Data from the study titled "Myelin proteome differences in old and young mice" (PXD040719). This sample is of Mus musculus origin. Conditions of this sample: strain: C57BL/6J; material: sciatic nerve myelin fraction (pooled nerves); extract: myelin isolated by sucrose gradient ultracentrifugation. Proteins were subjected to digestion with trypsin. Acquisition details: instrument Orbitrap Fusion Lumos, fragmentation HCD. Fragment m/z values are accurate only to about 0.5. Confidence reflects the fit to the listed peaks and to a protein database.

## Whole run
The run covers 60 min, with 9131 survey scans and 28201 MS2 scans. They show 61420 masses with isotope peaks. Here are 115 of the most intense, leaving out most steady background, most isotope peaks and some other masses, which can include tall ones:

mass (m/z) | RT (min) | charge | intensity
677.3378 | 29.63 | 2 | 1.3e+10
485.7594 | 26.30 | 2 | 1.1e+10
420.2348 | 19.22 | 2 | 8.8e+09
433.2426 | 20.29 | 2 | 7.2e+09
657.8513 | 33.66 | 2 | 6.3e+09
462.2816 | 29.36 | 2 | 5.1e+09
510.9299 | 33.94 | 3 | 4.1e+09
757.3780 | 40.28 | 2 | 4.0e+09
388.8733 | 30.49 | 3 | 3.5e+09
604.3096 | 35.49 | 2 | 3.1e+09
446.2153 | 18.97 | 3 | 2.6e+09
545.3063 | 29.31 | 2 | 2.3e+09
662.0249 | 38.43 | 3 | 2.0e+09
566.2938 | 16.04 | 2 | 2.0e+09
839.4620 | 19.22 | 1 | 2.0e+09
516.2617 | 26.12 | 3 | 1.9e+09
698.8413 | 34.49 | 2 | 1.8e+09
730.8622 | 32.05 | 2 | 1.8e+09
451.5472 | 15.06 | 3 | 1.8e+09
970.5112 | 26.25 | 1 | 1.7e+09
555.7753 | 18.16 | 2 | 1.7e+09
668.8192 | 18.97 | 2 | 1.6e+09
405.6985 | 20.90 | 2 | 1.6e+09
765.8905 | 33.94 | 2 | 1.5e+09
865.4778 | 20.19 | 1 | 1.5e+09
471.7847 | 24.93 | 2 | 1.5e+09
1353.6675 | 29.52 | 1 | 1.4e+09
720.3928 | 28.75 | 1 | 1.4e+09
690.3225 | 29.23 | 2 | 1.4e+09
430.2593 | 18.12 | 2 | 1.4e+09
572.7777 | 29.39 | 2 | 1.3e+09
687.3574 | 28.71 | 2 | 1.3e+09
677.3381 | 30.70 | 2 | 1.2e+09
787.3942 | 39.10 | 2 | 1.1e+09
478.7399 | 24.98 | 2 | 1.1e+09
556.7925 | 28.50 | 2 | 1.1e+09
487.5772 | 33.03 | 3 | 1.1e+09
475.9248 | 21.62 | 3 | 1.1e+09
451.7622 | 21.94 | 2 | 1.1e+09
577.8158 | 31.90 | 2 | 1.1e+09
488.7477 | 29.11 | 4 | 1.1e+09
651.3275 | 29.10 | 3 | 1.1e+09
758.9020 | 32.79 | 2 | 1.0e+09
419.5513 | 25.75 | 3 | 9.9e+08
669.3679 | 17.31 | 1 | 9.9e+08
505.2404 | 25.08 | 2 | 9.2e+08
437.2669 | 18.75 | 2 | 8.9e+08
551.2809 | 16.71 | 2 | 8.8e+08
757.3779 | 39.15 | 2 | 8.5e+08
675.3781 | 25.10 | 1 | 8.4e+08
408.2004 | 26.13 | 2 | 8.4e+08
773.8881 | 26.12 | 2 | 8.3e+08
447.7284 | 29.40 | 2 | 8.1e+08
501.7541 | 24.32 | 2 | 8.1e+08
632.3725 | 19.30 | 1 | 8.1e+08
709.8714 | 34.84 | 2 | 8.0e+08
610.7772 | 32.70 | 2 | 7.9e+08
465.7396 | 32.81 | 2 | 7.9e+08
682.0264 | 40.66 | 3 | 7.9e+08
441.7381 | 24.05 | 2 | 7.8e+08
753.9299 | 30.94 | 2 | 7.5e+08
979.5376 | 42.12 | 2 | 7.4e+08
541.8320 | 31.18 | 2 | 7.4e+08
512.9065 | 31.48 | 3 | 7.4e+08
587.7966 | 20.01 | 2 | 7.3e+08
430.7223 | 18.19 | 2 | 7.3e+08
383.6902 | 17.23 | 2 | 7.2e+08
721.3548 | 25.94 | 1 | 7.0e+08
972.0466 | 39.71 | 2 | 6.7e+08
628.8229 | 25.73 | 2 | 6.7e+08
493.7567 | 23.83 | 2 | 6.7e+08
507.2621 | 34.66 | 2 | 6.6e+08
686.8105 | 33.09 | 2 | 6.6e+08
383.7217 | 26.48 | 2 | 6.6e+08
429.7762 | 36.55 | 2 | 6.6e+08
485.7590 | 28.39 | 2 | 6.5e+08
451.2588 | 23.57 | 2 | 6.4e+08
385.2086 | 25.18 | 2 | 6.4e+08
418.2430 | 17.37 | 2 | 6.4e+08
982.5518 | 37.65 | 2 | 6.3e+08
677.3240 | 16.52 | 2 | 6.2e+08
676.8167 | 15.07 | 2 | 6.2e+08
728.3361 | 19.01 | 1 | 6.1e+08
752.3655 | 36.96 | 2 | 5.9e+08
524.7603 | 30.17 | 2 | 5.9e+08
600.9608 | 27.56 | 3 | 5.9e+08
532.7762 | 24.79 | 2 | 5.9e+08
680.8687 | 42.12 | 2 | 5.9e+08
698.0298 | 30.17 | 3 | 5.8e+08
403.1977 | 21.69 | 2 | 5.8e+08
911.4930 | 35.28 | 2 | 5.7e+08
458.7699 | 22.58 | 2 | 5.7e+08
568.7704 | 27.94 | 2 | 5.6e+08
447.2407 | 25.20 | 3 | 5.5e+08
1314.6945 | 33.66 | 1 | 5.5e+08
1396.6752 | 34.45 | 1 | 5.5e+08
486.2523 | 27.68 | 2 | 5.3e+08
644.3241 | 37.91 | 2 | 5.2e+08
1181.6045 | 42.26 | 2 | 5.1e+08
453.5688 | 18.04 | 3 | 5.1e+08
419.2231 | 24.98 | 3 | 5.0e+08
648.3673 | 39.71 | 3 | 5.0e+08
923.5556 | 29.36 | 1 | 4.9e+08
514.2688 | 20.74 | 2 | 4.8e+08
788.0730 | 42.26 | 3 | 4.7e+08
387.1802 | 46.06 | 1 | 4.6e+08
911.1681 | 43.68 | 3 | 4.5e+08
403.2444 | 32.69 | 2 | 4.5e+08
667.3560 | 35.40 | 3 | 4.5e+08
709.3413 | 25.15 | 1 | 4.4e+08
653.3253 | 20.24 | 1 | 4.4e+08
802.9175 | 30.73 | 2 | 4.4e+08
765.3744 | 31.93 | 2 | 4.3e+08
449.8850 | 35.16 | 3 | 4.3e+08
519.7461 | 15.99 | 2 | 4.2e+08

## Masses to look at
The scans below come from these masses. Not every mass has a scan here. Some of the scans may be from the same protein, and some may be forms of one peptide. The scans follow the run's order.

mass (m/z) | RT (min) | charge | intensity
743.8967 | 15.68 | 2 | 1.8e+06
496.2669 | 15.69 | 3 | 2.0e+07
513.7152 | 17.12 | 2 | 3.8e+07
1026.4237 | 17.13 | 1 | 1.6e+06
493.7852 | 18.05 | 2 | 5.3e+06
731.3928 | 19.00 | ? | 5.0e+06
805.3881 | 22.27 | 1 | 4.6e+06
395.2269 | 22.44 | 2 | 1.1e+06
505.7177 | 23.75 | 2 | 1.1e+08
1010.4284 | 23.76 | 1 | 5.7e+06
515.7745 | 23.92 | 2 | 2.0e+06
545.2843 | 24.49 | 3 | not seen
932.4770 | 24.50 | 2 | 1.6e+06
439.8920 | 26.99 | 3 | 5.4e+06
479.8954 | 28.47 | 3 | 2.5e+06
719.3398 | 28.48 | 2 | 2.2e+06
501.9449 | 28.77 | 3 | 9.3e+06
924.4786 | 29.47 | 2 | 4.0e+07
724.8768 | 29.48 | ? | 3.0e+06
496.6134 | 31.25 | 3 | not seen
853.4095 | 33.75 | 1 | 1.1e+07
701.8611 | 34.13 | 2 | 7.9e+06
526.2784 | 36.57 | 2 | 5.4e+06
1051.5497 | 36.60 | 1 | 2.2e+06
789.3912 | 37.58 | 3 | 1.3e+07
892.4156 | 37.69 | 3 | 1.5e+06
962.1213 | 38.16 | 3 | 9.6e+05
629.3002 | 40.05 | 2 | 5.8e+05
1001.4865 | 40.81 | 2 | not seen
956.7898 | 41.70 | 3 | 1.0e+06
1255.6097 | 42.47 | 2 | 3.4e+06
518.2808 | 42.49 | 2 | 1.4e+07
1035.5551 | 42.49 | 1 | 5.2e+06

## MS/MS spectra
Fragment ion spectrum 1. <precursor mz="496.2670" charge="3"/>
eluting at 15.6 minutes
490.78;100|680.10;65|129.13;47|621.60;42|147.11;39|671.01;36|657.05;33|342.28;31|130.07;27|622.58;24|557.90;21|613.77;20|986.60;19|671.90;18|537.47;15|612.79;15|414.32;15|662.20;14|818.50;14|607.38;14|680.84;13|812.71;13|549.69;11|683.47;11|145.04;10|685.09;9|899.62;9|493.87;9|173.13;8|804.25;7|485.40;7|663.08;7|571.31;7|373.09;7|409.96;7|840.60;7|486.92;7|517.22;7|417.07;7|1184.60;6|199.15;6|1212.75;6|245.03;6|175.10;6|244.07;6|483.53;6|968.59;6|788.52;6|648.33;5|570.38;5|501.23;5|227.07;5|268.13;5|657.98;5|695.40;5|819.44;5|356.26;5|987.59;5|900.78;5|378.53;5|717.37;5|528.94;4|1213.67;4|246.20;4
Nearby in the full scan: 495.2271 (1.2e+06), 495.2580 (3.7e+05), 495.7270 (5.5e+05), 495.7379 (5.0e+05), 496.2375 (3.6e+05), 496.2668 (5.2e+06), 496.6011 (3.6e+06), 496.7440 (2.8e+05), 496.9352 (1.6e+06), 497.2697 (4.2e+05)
Interpreted peaks: y1-H2O at 129.13, y1 at 147.11, b2-NH3 at 227.07, b2 at 244.07, y6 2+ at 342.28, b3-NH3 at 356.26, b3 at 373.09, y4 at 414.32, y9 2+ at 493.87, b4 at 501.23, b9 2+ at 537.47, y10 2+ at 557.90, y5 at 570.38, b5-NH3 at 571.31, b11-NH3 2+ or b11-H2O 2+ at 612.79, b11 2+ at 621.60, b12-H2O 2+ or b12-NH3 2+ at 662.20, b12 2+ at 671.01, y12 2+ at 680.10, y6 at 683.47, b7 at 804.25, y8 at 899.62, y8 iso1 at 900.78, y9-H2O at 968.59, y9 at 986.60, y9 iso1 at 987.59
Candidates, best first:
1) KDEQSSELRPAVK | 0.99
From: Myelin protein P0 (Mpz, A0A5F8MPM4)

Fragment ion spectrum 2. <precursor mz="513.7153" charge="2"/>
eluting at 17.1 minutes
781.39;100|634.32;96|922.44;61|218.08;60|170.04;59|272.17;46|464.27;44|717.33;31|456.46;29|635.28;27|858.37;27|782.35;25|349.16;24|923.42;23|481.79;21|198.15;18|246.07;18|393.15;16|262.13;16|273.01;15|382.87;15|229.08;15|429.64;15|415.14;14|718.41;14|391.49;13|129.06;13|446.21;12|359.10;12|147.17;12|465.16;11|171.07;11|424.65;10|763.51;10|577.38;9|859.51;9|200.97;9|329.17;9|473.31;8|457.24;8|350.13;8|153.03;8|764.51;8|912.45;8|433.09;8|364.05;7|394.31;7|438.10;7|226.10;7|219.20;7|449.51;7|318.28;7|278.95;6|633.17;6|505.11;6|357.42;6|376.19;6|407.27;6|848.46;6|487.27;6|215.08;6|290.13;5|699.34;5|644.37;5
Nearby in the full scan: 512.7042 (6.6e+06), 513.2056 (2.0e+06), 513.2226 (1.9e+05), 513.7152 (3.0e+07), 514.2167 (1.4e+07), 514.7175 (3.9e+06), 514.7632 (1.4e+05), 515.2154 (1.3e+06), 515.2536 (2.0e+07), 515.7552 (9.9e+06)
Interpreted peaks: y1-H2O at 129.06, y1 at 147.17, a2 at 218.08, b2-NH3 at 229.08, b2 at 246.07, y2 at 262.13, y3 at 349.16, y3 iso1 at 350.13, b3-NH3 at 376.19, b3 at 393.15, b4-NH3 at 433.09, y4-H2O at 446.21, y4 at 464.27, y4 iso1 at 465.16, y5 at 577.38, y6 at 634.32, y6 iso1 at 635.28, y7 at 781.39, y7 iso1 at 782.35, y8 at 912.45
Candidates, best first:
1) NMM[+15.9949]GLDSDK | 0.99
From: Myelin protein P0 (Mpz, A0A5F8MPM4)

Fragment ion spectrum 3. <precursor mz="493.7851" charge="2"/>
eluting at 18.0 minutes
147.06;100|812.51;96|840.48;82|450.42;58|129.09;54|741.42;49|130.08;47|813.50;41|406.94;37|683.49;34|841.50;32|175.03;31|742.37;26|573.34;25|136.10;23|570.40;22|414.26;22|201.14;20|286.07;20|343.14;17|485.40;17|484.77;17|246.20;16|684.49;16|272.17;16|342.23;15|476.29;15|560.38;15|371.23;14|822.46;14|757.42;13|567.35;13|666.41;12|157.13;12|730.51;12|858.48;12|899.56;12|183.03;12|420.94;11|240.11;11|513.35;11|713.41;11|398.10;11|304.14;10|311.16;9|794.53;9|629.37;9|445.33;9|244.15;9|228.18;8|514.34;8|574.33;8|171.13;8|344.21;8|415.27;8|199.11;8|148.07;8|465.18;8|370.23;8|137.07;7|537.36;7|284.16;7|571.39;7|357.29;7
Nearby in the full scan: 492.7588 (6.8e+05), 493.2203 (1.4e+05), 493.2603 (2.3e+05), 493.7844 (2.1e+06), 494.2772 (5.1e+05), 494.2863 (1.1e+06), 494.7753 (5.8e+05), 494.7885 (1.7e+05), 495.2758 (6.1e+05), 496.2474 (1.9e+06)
Compared with scan 1, the neutral mass is about 500.22 Da lighter. Shared peaks include scan 1's y4, y5, y6, y6 2+ and y8. Moved by the same mass: that scan's b7 to 304.14 (b3 here).
Interpreted peaks: y1-H2O at 129.09, a2 or y1 at 147.06, b2-H2O at 157.13, b2 at 175.03, y2-H2O at 228.18, y2 at 246.20, b3-H2O at 286.07, b3 at 304.14, y6 2+ at 342.23, y7 2+ at 406.94, y4 at 414.26, y4 iso1 at 415.27, y8 2+ at 450.42, precursor-H2O 2+ at 484.77, y5 at 570.40, y5 iso1 at 571.39, b5 at 573.34, b5 iso1 at 574.33, y6-NH3 at 666.41, y6 at 683.49, y6 iso1 at 684.49, a7 at 713.41, b7 at 741.42, b7 iso1 at 742.37, y7-H2O at 794.53, y7 at 812.51, y7 iso1 at 813.50, b8-H2O at 822.46, b8 at 840.48, b8 iso1 at 841.50, y8 at 899.56
Candidates, best first:
1) SSELRPAVK | 0.99
From: Myelin protein P0 (Mpz, A0A5F8MPM4)

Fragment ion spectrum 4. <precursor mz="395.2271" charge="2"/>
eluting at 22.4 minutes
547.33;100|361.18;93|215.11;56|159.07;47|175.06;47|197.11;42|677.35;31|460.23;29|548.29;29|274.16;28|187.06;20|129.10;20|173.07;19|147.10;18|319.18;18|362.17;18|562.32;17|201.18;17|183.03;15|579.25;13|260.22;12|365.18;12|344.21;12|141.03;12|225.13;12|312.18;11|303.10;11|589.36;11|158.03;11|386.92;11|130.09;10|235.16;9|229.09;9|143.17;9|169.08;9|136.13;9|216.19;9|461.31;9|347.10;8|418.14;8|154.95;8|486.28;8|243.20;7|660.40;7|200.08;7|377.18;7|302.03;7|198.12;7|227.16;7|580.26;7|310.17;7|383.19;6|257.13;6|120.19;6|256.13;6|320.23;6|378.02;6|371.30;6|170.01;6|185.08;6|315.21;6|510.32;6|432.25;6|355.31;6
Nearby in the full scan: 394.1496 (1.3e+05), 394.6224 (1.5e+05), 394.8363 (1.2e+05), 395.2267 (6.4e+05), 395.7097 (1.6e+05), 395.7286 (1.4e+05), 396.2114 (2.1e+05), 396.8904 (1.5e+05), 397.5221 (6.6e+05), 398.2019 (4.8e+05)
Interpreted peaks: y1-NH3 at 158.03, y1 at 175.06, a2 at 215.11, b2-H2O at 225.13, b2 at 243.20, y2-H2O at 256.13, y2-NH3 at 257.13, y2 at 274.16, b3-H2O at 312.18, y3 at 361.18, y3 iso1 at 362.17, y4 at 460.23, y4 iso1 at 461.31, y5 at 547.33, y5 iso1 at 548.29, y6 at 660.40
Candidates, best first:
1) ELSVSVR | 0.90
2) QNLSSIK | 0.05
The fragments do not clearly separate these candidates.
From: Utrophin (Utrn, E9Q6R7)

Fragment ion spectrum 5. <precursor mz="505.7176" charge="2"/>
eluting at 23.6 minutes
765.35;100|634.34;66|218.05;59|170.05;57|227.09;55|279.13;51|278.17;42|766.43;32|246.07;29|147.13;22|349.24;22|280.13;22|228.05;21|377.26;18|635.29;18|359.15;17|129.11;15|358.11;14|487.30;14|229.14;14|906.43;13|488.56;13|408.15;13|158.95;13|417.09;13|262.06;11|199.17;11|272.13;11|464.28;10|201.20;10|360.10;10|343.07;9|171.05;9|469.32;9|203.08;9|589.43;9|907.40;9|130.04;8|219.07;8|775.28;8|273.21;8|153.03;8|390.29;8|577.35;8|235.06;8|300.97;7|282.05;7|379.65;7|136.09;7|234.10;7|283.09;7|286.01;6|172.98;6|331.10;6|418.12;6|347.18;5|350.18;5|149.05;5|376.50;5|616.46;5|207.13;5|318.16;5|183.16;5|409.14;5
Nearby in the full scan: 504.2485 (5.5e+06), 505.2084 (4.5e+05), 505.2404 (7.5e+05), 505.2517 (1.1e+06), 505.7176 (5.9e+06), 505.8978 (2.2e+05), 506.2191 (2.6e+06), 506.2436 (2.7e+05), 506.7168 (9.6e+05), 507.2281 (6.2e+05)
Compared with scan 2, the neutral mass is about 16.00 Da lighter. The peaks in common include scan 2's b2, y1, y2, y3, y4, y5 and y6. Shifted by that mass: scan 2's b3 to 377.26, y7 to 765.35.
Interpreted peaks: y1-H2O at 129.11, y1 at 147.13, a2 at 218.05, b2 at 246.07, y2 at 262.06, y3-H2O at 331.10, y3 at 349.24, y3 iso1 at 350.18, b3-H2O at 359.15, b3 at 377.26, b4-NH3 at 417.09, y4 at 464.28, y5 at 577.35, y6-H2O at 616.46, y6 at 634.34, y6 iso1 at 635.29, y7 at 765.35, y7 iso1 at 766.43
Candidates, best first:
1) NMMGLDSDK | 0.99
From: Myelin protein P0 (Mpz, A0A5F8MPM4)

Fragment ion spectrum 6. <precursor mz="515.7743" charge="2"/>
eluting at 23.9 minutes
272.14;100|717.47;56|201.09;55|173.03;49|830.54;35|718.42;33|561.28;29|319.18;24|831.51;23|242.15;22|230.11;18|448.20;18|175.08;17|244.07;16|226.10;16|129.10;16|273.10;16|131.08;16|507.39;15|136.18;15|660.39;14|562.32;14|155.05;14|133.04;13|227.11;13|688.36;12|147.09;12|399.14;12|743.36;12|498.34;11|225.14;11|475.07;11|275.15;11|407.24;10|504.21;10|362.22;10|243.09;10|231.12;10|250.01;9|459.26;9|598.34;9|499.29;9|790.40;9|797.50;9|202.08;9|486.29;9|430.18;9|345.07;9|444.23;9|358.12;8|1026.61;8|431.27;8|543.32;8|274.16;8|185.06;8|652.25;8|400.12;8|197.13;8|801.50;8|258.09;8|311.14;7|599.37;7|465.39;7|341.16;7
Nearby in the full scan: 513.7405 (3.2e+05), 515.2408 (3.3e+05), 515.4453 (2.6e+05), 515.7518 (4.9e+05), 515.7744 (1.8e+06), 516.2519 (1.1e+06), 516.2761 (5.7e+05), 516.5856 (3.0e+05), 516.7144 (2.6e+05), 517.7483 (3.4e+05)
Interpreted peaks: y1-H2O at 129.10, y1 at 147.09, a2 at 173.03, b2 at 201.09, y5-H2O 2+ at 272.14, y3 at 319.18, y4-H2O at 430.18, y4 at 448.20, y5-H2O at 543.32, y5 at 561.28, y5 iso1 at 562.32, y6 at 660.39, y7 at 717.47, y7 iso1 at 718.42, y8 at 830.54, y8 iso1 at 831.51
Candidates, best first:
1) AEIGVIEGDK | 0.99
From: Advillin (Avil, O88398)

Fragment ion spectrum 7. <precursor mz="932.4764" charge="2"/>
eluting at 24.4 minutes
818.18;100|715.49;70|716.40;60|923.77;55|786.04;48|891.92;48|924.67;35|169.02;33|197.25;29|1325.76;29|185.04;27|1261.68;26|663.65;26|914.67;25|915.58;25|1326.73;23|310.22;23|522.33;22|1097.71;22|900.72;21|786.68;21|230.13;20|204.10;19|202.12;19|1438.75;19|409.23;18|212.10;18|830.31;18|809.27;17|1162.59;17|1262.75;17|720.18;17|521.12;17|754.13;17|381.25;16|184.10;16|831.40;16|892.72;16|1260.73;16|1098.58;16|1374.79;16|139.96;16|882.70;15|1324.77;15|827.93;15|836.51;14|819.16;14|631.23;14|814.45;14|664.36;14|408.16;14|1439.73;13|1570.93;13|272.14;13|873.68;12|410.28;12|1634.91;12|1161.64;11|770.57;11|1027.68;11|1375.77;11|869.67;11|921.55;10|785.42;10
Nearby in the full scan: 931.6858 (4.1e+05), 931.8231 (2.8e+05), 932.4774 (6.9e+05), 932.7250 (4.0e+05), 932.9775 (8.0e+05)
Interpreted peaks: a2 at 202.12, b2-H2O at 212.10, b2 at 230.13, b3-NH3 at 310.22, b4-H2O at 408.16, b4-NH3 at 409.23, b5-H2O at 521.12, b5-NH3 at 522.33, y6 at 715.49, y7 at 830.31, precursor-NH3 2+ at 923.77, y10 at 1161.64, y11 at 1324.77
Candidates, best first:
1) QTPVLYAM[+15.9949]LDHSRSTK selected as M+1 | 0.90
From: Myelin protein P0 (Mpz, A0A5F8MPM4)

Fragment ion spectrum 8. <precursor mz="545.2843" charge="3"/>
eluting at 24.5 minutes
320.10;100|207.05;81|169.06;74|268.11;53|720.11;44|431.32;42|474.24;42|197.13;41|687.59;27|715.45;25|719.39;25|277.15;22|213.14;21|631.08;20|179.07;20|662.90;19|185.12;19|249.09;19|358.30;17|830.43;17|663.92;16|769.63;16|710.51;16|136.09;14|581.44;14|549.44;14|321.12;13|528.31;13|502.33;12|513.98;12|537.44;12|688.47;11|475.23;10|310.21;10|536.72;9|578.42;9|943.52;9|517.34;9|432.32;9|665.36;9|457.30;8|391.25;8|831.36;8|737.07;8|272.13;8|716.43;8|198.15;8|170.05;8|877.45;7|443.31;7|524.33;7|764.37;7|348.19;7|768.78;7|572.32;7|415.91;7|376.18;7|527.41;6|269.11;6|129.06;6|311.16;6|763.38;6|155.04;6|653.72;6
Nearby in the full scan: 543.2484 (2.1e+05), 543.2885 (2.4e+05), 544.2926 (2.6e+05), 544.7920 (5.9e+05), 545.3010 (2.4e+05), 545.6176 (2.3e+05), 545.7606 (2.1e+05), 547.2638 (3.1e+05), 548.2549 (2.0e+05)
Interpreted peaks: y1-H2O at 129.06, Imm-Y at 136.09, a2 at 169.06, b2-H2O at 179.07, b2 at 197.13, b3 at 310.21, y6 2+ or y9-H2O 3+ at 358.30, y7 2+ at 415.91, y4-NH3 or y12-H2O 3+ at 474.24, y5 at 578.42, y10 2+ at 581.44, y11 2+ at 662.90, y6 at 715.45, y6 iso1 at 716.43, y12 2+ at 719.39, y13 2+ at 768.78, y7 at 830.43, y7 iso1 at 831.36, y8 at 943.52
Candidates, best first:
1) PVLYAM[+15.9949]LDHSRSTK | 0.99
From: Myelin protein P0 (Mpz, A0A5F8MPM4)

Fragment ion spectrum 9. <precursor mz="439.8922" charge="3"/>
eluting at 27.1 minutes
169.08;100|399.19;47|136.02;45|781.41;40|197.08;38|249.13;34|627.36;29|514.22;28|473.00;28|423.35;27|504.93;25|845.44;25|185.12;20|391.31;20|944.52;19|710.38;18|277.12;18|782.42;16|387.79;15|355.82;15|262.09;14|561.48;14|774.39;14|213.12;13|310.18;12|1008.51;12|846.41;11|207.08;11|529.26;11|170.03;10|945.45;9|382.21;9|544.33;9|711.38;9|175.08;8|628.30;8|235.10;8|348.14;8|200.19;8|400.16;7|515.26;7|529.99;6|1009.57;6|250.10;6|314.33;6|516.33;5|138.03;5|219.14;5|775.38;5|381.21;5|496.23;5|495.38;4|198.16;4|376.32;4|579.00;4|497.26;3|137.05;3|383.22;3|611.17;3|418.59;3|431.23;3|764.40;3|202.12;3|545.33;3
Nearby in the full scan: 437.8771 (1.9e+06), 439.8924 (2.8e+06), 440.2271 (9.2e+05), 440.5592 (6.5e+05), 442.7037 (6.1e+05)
Relative to scan 8, this peptide measures about 316.18 Da lighter. Recurring here: scan 8's b2 and b3. Moved by the same mass, divided by the ion's charge: that scan's y5 to 262.09 (y2 here), y6 to 399.19 (y3 here), y7 to 514.22 (y4 here), y8 to 627.36 (y5 here), y10 2+ to 423.35 (y7 2+ here).
Interpreted peaks: Imm-Y at 136.02, a2 at 169.08, y1 at 175.08, b2 at 197.08, y3 2+ at 200.19, y2 at 262.09, b3 at 310.18, y5 2+ at 314.33, y3-H2O at 381.21, y3-NH3 at 382.21, y3-NH3 iso1 at 383.22, y6 2+ at 387.79, y3 at 399.19, y3 iso1 at 400.16, y7 2+ at 423.35, y8 2+ at 504.93, y4 at 514.22, y4 iso1 at 515.26, b9 2+ at 529.26, b5 at 544.33, b5 iso1 at 545.33, y9 2+ at 561.48, y5 at 627.36, y5 iso1 at 628.30, y6 at 774.39, y6 iso1 at 775.38, y7 at 845.44, y7 iso1 at 846.41, y8 at 1008.51, y8 iso1 at 1009.57
Candidates, best first:
1) PVLYAM[+15.9949]LDHSR | 0.99
From: Myelin protein P0 (Mpz, A0A5F8MPM4)

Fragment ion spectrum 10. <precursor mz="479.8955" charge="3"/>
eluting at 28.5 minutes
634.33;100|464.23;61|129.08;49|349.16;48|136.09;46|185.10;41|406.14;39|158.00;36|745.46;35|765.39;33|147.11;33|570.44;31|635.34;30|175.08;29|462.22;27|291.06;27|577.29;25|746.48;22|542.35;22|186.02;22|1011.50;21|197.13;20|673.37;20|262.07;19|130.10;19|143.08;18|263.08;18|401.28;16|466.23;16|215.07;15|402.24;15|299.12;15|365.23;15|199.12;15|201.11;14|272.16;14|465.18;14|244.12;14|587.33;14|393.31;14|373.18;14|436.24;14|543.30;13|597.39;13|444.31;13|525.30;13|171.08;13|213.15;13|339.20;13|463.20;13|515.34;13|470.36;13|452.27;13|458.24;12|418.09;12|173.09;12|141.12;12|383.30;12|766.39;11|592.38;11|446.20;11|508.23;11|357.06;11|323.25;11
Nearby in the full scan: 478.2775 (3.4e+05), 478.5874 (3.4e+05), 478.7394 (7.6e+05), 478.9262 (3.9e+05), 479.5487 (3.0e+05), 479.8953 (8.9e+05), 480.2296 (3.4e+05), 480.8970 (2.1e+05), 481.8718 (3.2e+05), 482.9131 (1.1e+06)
Relative to scan 5, the neutral mass is about 427.24 Da heavier. Recurring here: scan 5's y1, y2, y3, y4, y5, y6 and y7. Moved by the same mass: that scan's b2 to 673.37 (b6 here).
Interpreted peaks: y1-H2O at 129.08, y1 at 147.11, a2 at 158.00, y3 2+ at 175.08, y2-H2O at 244.12, y2 at 262.07, b3 at 299.12, y3 at 349.16, y7 2+ at 383.30, y4-H2O at 446.20, y4 at 464.23, y4 iso1 at 465.18, b5-NH3 at 525.30, b5 at 542.35, y10 2+ at 570.44, y5 at 577.29, y6 at 634.33, y6 iso1 at 635.34, b6 at 673.37, y7 at 765.39, y7 iso1 at 766.39, y9 at 1011.50
Candidates, best first:
1) NALKN[+0.9840]MMGLDSDK | 0.98
From: Myelin protein P0 (Mpz, A0A5F8MPM4)

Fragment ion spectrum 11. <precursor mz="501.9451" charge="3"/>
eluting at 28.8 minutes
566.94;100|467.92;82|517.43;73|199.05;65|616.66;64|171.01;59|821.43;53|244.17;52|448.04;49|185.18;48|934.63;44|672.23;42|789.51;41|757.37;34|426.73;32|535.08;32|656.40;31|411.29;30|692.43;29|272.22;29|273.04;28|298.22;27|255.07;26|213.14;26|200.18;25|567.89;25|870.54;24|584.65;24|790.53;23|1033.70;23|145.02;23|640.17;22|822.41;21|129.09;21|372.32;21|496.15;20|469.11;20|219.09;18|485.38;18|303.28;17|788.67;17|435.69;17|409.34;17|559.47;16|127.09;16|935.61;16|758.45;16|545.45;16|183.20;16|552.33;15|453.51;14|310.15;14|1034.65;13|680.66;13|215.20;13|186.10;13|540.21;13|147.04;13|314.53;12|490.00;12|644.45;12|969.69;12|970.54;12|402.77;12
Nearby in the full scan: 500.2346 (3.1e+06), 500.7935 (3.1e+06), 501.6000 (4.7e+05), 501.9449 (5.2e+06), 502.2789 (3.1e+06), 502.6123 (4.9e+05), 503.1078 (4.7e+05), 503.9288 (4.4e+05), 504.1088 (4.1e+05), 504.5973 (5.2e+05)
Interpreted peaks: b2-H2O at 127.09, y1-H2O at 129.09, b2 at 145.02, y1 at 147.04, b3-H2O at 255.07, y2 at 303.28, b4 at 372.32, y6 2+ or y10 3+ at 411.29, y7 2+ at 467.92, precursor-H2O 3+ at 496.15, y8 2+ at 517.43, y4 at 545.45, b6-H2O at 552.33, y9 2+ at 566.94, y10 2+ at 616.66, y11 2+ at 680.66, y5 at 692.43, y6 at 821.43, y6 iso1 at 822.41, y7 at 934.63, y7 iso1 at 935.61, y8 at 1033.70, y8 iso1 at 1034.65
Candidates, best first:
1) GSQVVVIEM[+15.9949]ELRK | 0.99
From: Myelin protein P0 (Mpz, A0A5F8MPM4)

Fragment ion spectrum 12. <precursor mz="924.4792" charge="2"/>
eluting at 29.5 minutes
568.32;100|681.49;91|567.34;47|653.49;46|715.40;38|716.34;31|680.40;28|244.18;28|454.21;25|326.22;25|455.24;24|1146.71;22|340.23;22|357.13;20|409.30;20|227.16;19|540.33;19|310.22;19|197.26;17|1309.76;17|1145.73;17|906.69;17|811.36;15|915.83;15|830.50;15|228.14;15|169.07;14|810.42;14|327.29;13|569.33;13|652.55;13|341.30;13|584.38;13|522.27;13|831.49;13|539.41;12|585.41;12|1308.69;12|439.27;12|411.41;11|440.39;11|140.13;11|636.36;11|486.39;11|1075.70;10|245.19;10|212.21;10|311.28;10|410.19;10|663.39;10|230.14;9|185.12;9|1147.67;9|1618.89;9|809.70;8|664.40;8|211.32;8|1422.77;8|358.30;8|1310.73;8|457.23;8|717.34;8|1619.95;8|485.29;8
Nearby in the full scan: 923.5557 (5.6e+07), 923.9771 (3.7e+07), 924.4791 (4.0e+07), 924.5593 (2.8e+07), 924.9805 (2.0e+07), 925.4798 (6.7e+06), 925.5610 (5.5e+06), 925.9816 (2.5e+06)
Interpreted peaks: b2-H2O at 212.21, b2 at 230.14, b3-NH3 at 310.22, b4-NH3 at 409.30, b5-NH3 at 522.27, b5 at 539.41, y6 at 715.40, y14 2+ at 809.70, y7 at 830.50, y10 at 1145.73, y11 at 1308.69
Candidates, best first:
1) QTPVLYAMLDHSRSTK selected as M+1 | 0.90
From: Myelin protein P0 (Mpz, A0A5F8MPM4)

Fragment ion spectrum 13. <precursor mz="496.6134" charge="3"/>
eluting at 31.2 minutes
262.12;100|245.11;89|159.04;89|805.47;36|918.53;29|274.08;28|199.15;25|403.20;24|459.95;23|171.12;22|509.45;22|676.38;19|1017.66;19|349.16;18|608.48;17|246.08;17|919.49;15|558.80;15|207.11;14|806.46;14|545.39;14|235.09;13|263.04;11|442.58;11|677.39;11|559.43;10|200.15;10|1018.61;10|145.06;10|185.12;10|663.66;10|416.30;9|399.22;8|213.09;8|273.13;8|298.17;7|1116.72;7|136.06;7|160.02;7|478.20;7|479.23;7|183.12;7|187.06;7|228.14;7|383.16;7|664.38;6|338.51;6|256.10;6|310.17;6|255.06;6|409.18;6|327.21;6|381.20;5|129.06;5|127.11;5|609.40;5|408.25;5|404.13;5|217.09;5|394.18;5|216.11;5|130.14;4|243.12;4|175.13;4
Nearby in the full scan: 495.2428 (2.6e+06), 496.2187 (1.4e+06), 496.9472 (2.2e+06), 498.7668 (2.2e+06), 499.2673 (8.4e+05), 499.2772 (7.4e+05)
Against scan 11, the neutral mass is about 16.00 Da lighter. The peaks in common include scan 11's b2 and y4. Shifted by that mass, divided by the ion's charge: scan 11's y5 to 676.38, y6 to 805.47, y7 to 918.53, y7 2+ to 459.95, y8 to 1017.66.
Interpreted peaks: b2-H2O at 127.11, y1-H2O at 129.06, b2 at 145.06, a3 at 245.11, b3-H2O at 255.06, b3-NH3 at 256.10, b3 at 273.13, y3-NH3 at 399.22, y6 2+ at 403.20, y3 at 416.30, y7 2+ at 459.95, y8 2+ at 509.45, y4 at 545.39, y9 2+ at 558.80, y10 2+ at 608.48, y11-H2O 2+ at 663.66, y5 at 676.38, y5 iso1 at 677.39, y6 at 805.47, y6 iso1 at 806.46, y7 at 918.53, y7 iso1 at 919.49, y8 at 1017.66, y8 iso1 at 1018.61, y9 at 1116.72
Candidates, best first:
1) GSQVVVIEMELRK | 0.99
From: Myelin protein P0 (Mpz, A0A5F8MPM4)

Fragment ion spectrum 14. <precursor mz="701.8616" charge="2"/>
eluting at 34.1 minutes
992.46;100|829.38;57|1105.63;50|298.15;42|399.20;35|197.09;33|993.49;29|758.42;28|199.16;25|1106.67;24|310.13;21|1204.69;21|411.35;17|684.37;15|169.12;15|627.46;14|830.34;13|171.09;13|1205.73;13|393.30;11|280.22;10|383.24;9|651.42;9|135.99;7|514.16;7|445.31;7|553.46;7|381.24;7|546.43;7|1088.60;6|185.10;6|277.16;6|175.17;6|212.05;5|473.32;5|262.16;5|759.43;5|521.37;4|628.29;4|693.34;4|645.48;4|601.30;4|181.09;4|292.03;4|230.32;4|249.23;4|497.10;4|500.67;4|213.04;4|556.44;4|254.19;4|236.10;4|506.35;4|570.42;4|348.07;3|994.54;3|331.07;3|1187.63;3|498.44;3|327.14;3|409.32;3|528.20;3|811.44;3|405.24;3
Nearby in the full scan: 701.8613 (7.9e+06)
Relative to scan 9, the neutral mass is about 85.05 Da heavier. Recurring here: that scan's y1, y2, y3, y4 and y5.
Interpreted peaks: Imm-Y at 135.99, a2 at 171.09, y1 at 175.17, b2-H2O at 181.09, b2 at 199.16, y2 at 262.16, b3-H2O at 280.22, b3 at 298.15, y3-H2O at 381.24, a4 at 383.24, b4-H2O at 393.30, y3 at 399.20, b4 at 411.35, y4 at 514.16, a5 at 546.43, y9 2+ at 553.46, b5-H2O at 556.44, y5 at 627.46, y5 iso1 at 628.29, b6 at 645.48, y11 2+ at 651.42, y6 at 758.42, y6 iso1 at 759.43, y7-H2O at 811.44, y7 at 829.38, y7 iso1 at 830.34, y8 at 992.46, y8 iso1 at 993.49, y9-NH3 at 1088.60, y9 at 1105.63, y9 iso1 at 1106.67, y10-NH3 at 1187.63, y10 at 1204.69, y10 iso1 at 1205.73
Candidates, best first:
1) TPVLYAMLDHSR | 0.99
From: Myelin protein P0 (Mpz, A0A5F8MPM4)

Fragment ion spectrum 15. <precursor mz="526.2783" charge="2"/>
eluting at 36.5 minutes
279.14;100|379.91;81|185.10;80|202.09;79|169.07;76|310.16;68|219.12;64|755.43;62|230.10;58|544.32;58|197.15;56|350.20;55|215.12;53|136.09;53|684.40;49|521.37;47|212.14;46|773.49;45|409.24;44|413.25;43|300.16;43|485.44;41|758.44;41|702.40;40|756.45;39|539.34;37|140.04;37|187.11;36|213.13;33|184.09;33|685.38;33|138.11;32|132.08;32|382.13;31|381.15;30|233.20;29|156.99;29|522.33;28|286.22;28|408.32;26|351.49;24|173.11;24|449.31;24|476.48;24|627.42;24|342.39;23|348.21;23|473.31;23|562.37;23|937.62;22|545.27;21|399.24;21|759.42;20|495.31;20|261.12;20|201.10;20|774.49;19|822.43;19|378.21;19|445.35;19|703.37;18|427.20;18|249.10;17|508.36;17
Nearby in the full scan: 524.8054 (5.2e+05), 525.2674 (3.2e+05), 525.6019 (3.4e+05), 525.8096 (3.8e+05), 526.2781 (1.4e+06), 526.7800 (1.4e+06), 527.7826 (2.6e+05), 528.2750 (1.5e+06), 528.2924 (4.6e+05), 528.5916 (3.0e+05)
Interpreted peaks: y1 at 132.08, Imm-Y at 136.09, a2 at 202.09, b2-H2O at 212.14, b2 at 230.10, y2-H2O at 261.12, y2 at 279.14, b3-NH3 at 310.16, y3 at 350.20, b4-H2O at 408.32, b5-H2O at 521.37, b5 at 539.34, b6-H2O at 684.40, b6 at 702.40, b6 iso1 at 703.37, b7-H2O at 755.43, b7-H2O iso1 at 756.45, b7 at 773.49, b7 iso1 at 774.49, y7 at 822.43
Candidates, best first:
1) QTPVLYAM[+15.9949]L | 0.99
From: Myelin protein P0 (Mpz, A0A5F8MPM4)

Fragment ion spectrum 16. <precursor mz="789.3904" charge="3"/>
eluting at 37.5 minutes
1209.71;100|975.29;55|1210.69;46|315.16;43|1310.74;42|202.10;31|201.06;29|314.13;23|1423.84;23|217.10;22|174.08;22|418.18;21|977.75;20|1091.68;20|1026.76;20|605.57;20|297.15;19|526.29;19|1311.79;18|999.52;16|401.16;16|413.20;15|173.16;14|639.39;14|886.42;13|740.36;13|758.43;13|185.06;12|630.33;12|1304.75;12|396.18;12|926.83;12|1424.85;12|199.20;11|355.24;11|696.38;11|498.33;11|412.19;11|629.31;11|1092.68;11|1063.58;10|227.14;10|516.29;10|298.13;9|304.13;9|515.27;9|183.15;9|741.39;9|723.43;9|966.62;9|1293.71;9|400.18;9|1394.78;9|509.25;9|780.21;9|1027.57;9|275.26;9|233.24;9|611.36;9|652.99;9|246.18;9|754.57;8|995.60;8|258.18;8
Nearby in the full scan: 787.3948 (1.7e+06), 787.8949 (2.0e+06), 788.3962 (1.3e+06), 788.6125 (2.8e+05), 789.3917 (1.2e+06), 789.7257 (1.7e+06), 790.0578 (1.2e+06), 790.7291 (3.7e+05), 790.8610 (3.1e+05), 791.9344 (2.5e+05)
Interpreted peaks: a2 at 174.08, b2-NH3 at 185.06, b2 at 202.10, y2 at 275.26, b3-H2O at 297.15, b3 at 315.16, b4-H2O at 400.18, b4-NH3 at 401.16, y3 at 412.19, b4 at 418.18, b5-NH3 or y4-NH3 at 498.33, y4 or b5 at 515.27, y10 2+ at 605.57, y5 at 630.33, y6-H2O at 740.36, y6 at 758.43, y7 at 886.42, y17 2+ or b18 2+ at 926.83, y18 2+ at 975.29, y8 at 999.52, y19 2+ at 1026.76, y10 at 1209.71, y10 iso1 at 1210.69, y11-NH3 at 1293.71, y11 at 1310.74, y11 iso1 at 1311.79, y12 at 1423.84, y12 iso1 at 1424.85
Candidates, best first:
1) NSLCPSGGNILTPLLQQDCHQK | 0.99
From: CD81 antigen (Cd81, P35762)

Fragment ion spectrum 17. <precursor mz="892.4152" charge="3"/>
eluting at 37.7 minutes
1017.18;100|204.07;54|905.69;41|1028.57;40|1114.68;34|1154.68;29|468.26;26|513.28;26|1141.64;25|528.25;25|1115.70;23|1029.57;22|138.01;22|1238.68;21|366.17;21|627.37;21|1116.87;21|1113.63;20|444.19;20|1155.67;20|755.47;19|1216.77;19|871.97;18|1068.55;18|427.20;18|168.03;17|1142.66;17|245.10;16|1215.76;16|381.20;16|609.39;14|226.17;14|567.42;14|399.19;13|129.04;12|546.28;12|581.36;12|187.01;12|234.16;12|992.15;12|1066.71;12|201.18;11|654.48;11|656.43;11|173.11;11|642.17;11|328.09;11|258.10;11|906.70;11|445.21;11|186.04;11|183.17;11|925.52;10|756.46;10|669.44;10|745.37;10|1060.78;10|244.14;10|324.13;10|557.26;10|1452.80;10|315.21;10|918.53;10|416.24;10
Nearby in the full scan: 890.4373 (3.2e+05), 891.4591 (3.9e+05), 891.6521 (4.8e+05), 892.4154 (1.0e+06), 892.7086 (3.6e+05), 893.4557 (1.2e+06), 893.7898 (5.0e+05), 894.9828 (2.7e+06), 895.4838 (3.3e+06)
Interpreted peaks: b2 at 187.01, y2 at 234.16, b3 at 315.21, y3 at 381.20, a4 at 416.24, b4-NH3 at 427.20, b4 at 444.19, y4 at 468.26, b5 at 557.26, y5 at 567.42, y6 or b11 2+ at 654.48, y7 at 755.47, y7 iso1 at 756.46, y9 at 925.52, y10 at 1028.57, y10 iso1 at 1029.57, y11 at 1141.64, y11 iso1 at 1142.66
Candidates, best first:
1) ADQELM[+15.9949]TYSHDNIICGITSVSFSK | 0.99
From: Guanine nucleotide-binding protein G(I)/G(S)/G(T) subunit beta-1 (Gnb1, P62874)

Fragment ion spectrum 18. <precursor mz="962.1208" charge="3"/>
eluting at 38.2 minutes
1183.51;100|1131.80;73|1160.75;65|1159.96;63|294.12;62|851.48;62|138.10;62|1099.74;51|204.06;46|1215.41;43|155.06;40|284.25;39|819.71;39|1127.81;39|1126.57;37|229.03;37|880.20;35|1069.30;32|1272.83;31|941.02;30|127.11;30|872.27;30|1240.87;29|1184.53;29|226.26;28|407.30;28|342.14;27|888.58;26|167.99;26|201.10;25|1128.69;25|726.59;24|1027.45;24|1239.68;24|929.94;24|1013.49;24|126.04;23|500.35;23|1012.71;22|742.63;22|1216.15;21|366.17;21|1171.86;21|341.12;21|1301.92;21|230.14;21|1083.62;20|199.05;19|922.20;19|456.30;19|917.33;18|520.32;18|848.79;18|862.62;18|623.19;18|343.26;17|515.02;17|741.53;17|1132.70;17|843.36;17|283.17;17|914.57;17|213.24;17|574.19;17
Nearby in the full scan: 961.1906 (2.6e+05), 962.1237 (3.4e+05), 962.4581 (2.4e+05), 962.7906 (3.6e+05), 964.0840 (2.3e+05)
Interpreted peaks: a2 at 127.11, b2 at 155.06, y3 2+ at 204.06, b3 at 284.25, y2 at 294.12, b4 at 341.12, y3 at 407.30, y4 at 520.32, b7 at 623.19, y24 3+ at 848.79, y15 2+ at 851.48, y16 2+ at 880.20, y17 2+ at 929.94, b21 2+ at 1012.71, b11 at 1027.45, b22 2+ at 1069.30, b12 at 1126.57, y21 2+ at 1131.80, y22 2+ at 1159.96, b13 at 1183.51, b13 iso1 at 1184.53, b25 2+ at 1239.68, y24 2+ at 1272.83
Candidates, best first:
1) GPEGPQGPP[+15.9949]GHVGPP[+15.9949]GPDECEILDIIM[+15.9949]K | 0.30
From: Collagen alpha-1(VI) chain (Col6a1, Q04857), if the peptide is right

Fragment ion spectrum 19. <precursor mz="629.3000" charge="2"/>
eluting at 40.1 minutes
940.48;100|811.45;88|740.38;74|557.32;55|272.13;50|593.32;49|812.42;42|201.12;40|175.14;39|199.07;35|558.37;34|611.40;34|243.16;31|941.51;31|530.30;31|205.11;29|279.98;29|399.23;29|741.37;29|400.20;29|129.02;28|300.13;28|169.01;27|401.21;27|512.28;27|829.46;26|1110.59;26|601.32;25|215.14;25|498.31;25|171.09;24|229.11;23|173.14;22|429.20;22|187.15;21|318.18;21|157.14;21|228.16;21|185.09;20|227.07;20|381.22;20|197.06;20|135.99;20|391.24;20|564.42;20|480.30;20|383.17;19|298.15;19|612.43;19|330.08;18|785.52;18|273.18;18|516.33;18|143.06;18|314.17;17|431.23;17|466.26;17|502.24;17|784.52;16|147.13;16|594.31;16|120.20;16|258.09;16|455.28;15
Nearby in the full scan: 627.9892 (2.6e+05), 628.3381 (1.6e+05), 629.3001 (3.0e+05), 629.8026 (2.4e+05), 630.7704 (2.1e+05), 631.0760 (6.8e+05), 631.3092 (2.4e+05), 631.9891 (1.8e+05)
Interpreted peaks: y1-H2O at 157.14, y1 at 175.14, b2-H2O at 187.15, b2 at 205.11, b3-H2O at 300.13, b3 at 318.18, y3 at 391.24, b4-H2O at 429.20, y5 at 593.32, y5 iso1 at 594.31, y6 at 740.38, y6 iso1 at 741.37, y7 at 811.45, y7 iso1 at 812.42, y8 at 940.48, y8 iso1 at 941.51, y10 at 1110.59
Candidates, best first:
1) FGIEAFSDCLR | 0.99
From: D-beta-hydroxybutyrate dehydrogenase, mitochondrial (Bdh1, Q80XN0)

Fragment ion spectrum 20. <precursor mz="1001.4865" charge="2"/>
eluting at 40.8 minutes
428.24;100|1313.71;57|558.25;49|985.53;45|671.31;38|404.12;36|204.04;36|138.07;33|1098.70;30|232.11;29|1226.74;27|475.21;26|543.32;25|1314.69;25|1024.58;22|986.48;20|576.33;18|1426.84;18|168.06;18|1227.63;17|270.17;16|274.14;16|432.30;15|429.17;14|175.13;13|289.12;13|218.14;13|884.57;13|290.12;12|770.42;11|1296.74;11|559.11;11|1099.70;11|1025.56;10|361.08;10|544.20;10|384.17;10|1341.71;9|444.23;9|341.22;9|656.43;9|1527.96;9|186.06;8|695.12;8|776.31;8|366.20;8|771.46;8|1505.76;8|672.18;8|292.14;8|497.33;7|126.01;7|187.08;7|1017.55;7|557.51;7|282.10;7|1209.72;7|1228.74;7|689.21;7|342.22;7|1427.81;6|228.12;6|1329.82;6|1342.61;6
Interpreted peaks: y1 at 175.13, b2 at 218.14, y2 at 232.11, b3 at 289.12, b4 at 404.12, y4 at 428.24, y4 iso1 at 429.17, b5 at 475.21, y5 at 543.32, y5 iso1 at 544.20, b6-H2O at 558.25, b6-H2O iso1 at 559.11, b6 at 576.33, y6 at 656.43, b7-H2O at 671.31, b7-H2O iso1 at 672.18, b7 at 689.21, y7 at 770.42, b8 at 776.31, y8 at 884.57, y9 at 985.53, y9 iso1 at 986.48, b10 at 1017.55, y10 at 1098.70, y10 iso1 at 1099.70, y11-NH3 at 1209.72, y11 at 1226.74, y11 iso1 at 1227.63, y12-NH3 at 1296.74, y12 at 1313.71, y12 iso1 at 1314.69, y13 at 1426.84, y13 iso1 at 1427.81, y14 at 1527.96
Candidates, best first:
1) [+43.0058]-ACADATLSQITNNIDPVGR | 0.90
From: Guanine nucleotide-binding protein G(I)/G(S)/G(T) subunit beta-1 (Gnb1, P62874)

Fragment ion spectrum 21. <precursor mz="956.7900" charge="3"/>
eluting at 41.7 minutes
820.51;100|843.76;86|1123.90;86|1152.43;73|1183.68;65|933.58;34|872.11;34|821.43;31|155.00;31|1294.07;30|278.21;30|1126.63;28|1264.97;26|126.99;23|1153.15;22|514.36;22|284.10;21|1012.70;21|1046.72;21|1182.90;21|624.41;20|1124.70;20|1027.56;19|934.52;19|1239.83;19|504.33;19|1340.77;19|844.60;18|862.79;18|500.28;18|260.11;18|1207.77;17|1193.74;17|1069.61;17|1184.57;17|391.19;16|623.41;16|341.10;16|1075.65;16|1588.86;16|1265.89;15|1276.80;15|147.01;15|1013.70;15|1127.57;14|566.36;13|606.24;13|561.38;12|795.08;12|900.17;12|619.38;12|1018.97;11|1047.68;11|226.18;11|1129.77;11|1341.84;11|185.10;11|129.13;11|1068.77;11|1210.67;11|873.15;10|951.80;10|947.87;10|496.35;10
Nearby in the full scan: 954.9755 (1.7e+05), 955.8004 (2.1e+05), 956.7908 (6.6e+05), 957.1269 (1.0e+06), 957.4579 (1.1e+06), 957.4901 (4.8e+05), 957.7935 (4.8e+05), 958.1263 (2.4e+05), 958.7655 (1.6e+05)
Interpreted peaks: y1-H2O at 129.13, b2 at 155.00, y2-H2O at 260.11, y2 at 278.21, b3 at 284.10, b4 at 341.10, y3 at 391.19, y4 at 504.33, b11 2+ at 514.36, b6 at 566.36, b7-NH3 at 606.24, y5 at 619.38, b7 at 623.41, y14 2+ at 795.08, y15 2+ or y24 3+ at 843.76, y16 2+ at 872.11, b20 2+ at 947.87, b21 2+ at 1012.70, y19 2+ at 1018.97, b11 at 1027.56, y21 2+ at 1123.90, b12 at 1126.63, b12 iso1 at 1127.57, y22 2+ at 1152.43, b25 2+ at 1239.83, y24 2+ at 1264.97, y14 at 1588.86
Candidates, best first:
1) GPEGPQGPP[+15.9949]GHVGPP[+15.9949]GPDECEILDIIMK | 0.65
From: Collagen alpha-1(VI) chain (Col6a1, Q04857), if the peptide is right

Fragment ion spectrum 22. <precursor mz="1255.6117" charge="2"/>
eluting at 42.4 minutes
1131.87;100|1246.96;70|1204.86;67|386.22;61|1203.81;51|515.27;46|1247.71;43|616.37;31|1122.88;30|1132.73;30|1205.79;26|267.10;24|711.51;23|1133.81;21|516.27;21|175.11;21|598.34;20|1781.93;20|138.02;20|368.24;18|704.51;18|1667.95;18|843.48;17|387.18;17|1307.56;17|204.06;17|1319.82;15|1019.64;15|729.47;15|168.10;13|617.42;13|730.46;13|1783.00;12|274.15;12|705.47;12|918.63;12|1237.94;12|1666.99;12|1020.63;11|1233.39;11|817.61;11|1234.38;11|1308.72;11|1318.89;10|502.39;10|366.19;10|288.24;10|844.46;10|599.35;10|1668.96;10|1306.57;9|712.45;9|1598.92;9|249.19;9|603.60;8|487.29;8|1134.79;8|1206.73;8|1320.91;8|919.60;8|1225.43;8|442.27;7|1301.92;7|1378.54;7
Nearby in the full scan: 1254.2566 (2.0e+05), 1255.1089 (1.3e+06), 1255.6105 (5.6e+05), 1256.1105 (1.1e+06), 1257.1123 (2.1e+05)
Interpreted peaks: y1 at 175.11, b2 at 249.19, y2 at 288.24, b3-H2O at 368.24, b3 at 386.22, b3 iso1 at 387.18, a4 at 487.29, y4 at 502.39, b4 at 515.27, b4 iso1 at 516.27, b5-H2O at 598.34, b5-H2O iso1 at 599.35, y5 at 603.60, b5 at 616.37, b5 iso1 at 617.42, y6 at 704.51, b6-H2O at 711.51, b6-H2O iso1 at 712.45, b6 at 729.47, y7 at 817.61, b7 at 843.48, b7 iso1 at 844.46, y8 at 918.63, y8 iso1 at 919.60, y9 at 1019.64, y9 iso1 at 1020.63, y21-H2O 2+ at 1122.88, y21 2+ at 1131.87, y10 at 1132.73, y10 iso1 at 1133.81, y11 at 1203.81, y22 2+ at 1204.86, precursor-H2O 2+ at 1246.96, b12 at 1307.56, b12 iso1 at 1308.72, b13 at 1378.54, y16 at 1667.95, y16 iso1 at 1668.96, y17 at 1781.93, y17 iso1 at 1783.00
Candidates, best first:
1) TFHETLNCCGSNALTTLTTTILR | 0.90
From: CD81 antigen (Cd81, P35762)

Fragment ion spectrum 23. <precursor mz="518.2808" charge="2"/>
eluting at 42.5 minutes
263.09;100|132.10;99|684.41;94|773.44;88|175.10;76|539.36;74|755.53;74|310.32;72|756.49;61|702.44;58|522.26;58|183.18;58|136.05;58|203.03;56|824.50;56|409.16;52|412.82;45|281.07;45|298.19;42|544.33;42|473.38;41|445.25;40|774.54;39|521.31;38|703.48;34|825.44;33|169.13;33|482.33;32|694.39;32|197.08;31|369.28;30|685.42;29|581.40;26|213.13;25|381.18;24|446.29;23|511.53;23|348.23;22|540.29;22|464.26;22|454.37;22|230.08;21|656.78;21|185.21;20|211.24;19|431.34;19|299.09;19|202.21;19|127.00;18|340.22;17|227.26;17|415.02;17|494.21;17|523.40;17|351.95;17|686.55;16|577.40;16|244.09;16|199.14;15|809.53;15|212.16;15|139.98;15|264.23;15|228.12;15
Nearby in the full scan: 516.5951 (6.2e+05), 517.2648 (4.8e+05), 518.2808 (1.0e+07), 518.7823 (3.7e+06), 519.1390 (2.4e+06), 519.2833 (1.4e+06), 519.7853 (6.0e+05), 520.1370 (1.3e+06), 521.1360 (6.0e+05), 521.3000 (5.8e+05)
Relative to scan 15, the neutral mass is about 15.99 Da lighter. Recurring here: that scan's b2, b5, b6, b7 and y1. Moved by the same mass: scan 15's y2 to 263.09.
Interpreted peaks: y1 at 132.10, Imm-Y at 136.05, a2 at 202.21, b2-NH3 at 213.13, b2 at 230.08, y2 at 263.09, b5-H2O at 521.31, b5 at 539.36, b5 iso1 at 540.29, b6-H2O at 684.41, b6 at 702.44, b6 iso1 at 703.48, b7 at 773.44, b7 iso1 at 774.54
Candidates, best first:
1) QTPVLYAML | 0.99
From: Myelin protein P0 (Mpz, A0A5F8MPM4)

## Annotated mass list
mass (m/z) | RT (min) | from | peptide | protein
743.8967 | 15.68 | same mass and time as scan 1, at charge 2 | KDEQSSELRPAVK | Mpz
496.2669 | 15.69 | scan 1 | KDEQSSELRPAVK | Mpz
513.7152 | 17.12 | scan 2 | NMM[+15.9949]GLDSDK | Mpz
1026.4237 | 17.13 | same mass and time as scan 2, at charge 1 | NMM[+15.9949]GLDSDK | Mpz
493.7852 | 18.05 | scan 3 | SSELRPAVK | Mpz
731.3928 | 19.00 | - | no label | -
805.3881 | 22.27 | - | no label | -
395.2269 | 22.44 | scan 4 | ELSVSVR | Utrn
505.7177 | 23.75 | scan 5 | NMMGLDSDK | Mpz
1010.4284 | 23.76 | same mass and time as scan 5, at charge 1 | NMMGLDSDK | Mpz
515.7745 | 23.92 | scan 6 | AEIGVIEGDK | Avil
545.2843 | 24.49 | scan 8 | PVLYAM[+15.9949]LDHSRSTK | Mpz
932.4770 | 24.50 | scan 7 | QTPVLYAM[+15.9949]LDHSRSTK selected as M+1 | Mpz
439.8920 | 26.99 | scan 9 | PVLYAM[+15.9949]LDHSR | Mpz
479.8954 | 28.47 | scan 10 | NALKN[+0.9840]MMGLDSDK | Mpz
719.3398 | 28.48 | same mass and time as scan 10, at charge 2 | NALKN[+0.9840]MMGLDSDK | Mpz
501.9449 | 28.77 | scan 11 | GSQVVVIEM[+15.9949]ELRK | Mpz
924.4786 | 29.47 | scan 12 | QTPVLYAMLDHSRSTK selected as M+1 | Mpz
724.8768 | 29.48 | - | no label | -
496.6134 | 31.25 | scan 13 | GSQVVVIEMELRK | Mpz
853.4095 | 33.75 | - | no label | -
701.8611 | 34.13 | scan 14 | TPVLYAMLDHSR | Mpz
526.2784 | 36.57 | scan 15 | QTPVLYAM[+15.9949]L | Mpz
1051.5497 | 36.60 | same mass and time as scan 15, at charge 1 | QTPVLYAM[+15.9949]L | Mpz
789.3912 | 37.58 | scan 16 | NSLCPSGGNILTPLLQQDCHQK | Cd81
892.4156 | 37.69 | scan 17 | ADQELM[+15.9949]TYSHDNIICGITSVSFSK | Gnb1
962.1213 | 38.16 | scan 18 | GPEGPQGPP[+15.9949]GHVGPP[+15.9949]GPDECEILDIIM[+15.9949]K (only a guess) | Col6a1, if the peptide is right
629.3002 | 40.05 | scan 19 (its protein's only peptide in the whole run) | FGIEAFSDCLR | Bdh1 (rests on one peptide)
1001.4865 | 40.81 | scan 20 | [+43.0058]-ACADATLSQITNNIDPVGR | Gnb1
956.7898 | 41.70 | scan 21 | GPEGPQGPP[+15.9949]GHVGPP[+15.9949]GPDECEILDIIMK (uncertain) | Col6a1, if the peptide is right
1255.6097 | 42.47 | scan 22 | TFHETLNCCGSNALTTLTTTILR | Cd81
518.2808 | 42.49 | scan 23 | QTPVLYAML | Mpz
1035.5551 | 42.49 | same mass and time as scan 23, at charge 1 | QTPVLYAML | Mpz

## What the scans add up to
- Scans 1, 2, 3, 5, 7, 8, 9, 10, 11, 12, 13, 14, 15 and 23: 10 peptides of Myelin protein P0 (Mpz, A0A5F8MPM4). These scans cover residues 215-230, 267-291 and 300-312 of its 312 residues.
- Scans 16 and 22: 2 peptides of CD81 antigen (Cd81, P35762). These scans cover residues 149-193 of its 236 residues.
- Scans 17 and 20: 2 peptides of Guanine nucleotide-binding protein G(I)/G(S)/G(T) subunit beta-1 (Gnb1, P62874). These scans cover residues 24-42 and 257-280 of its 340 residues.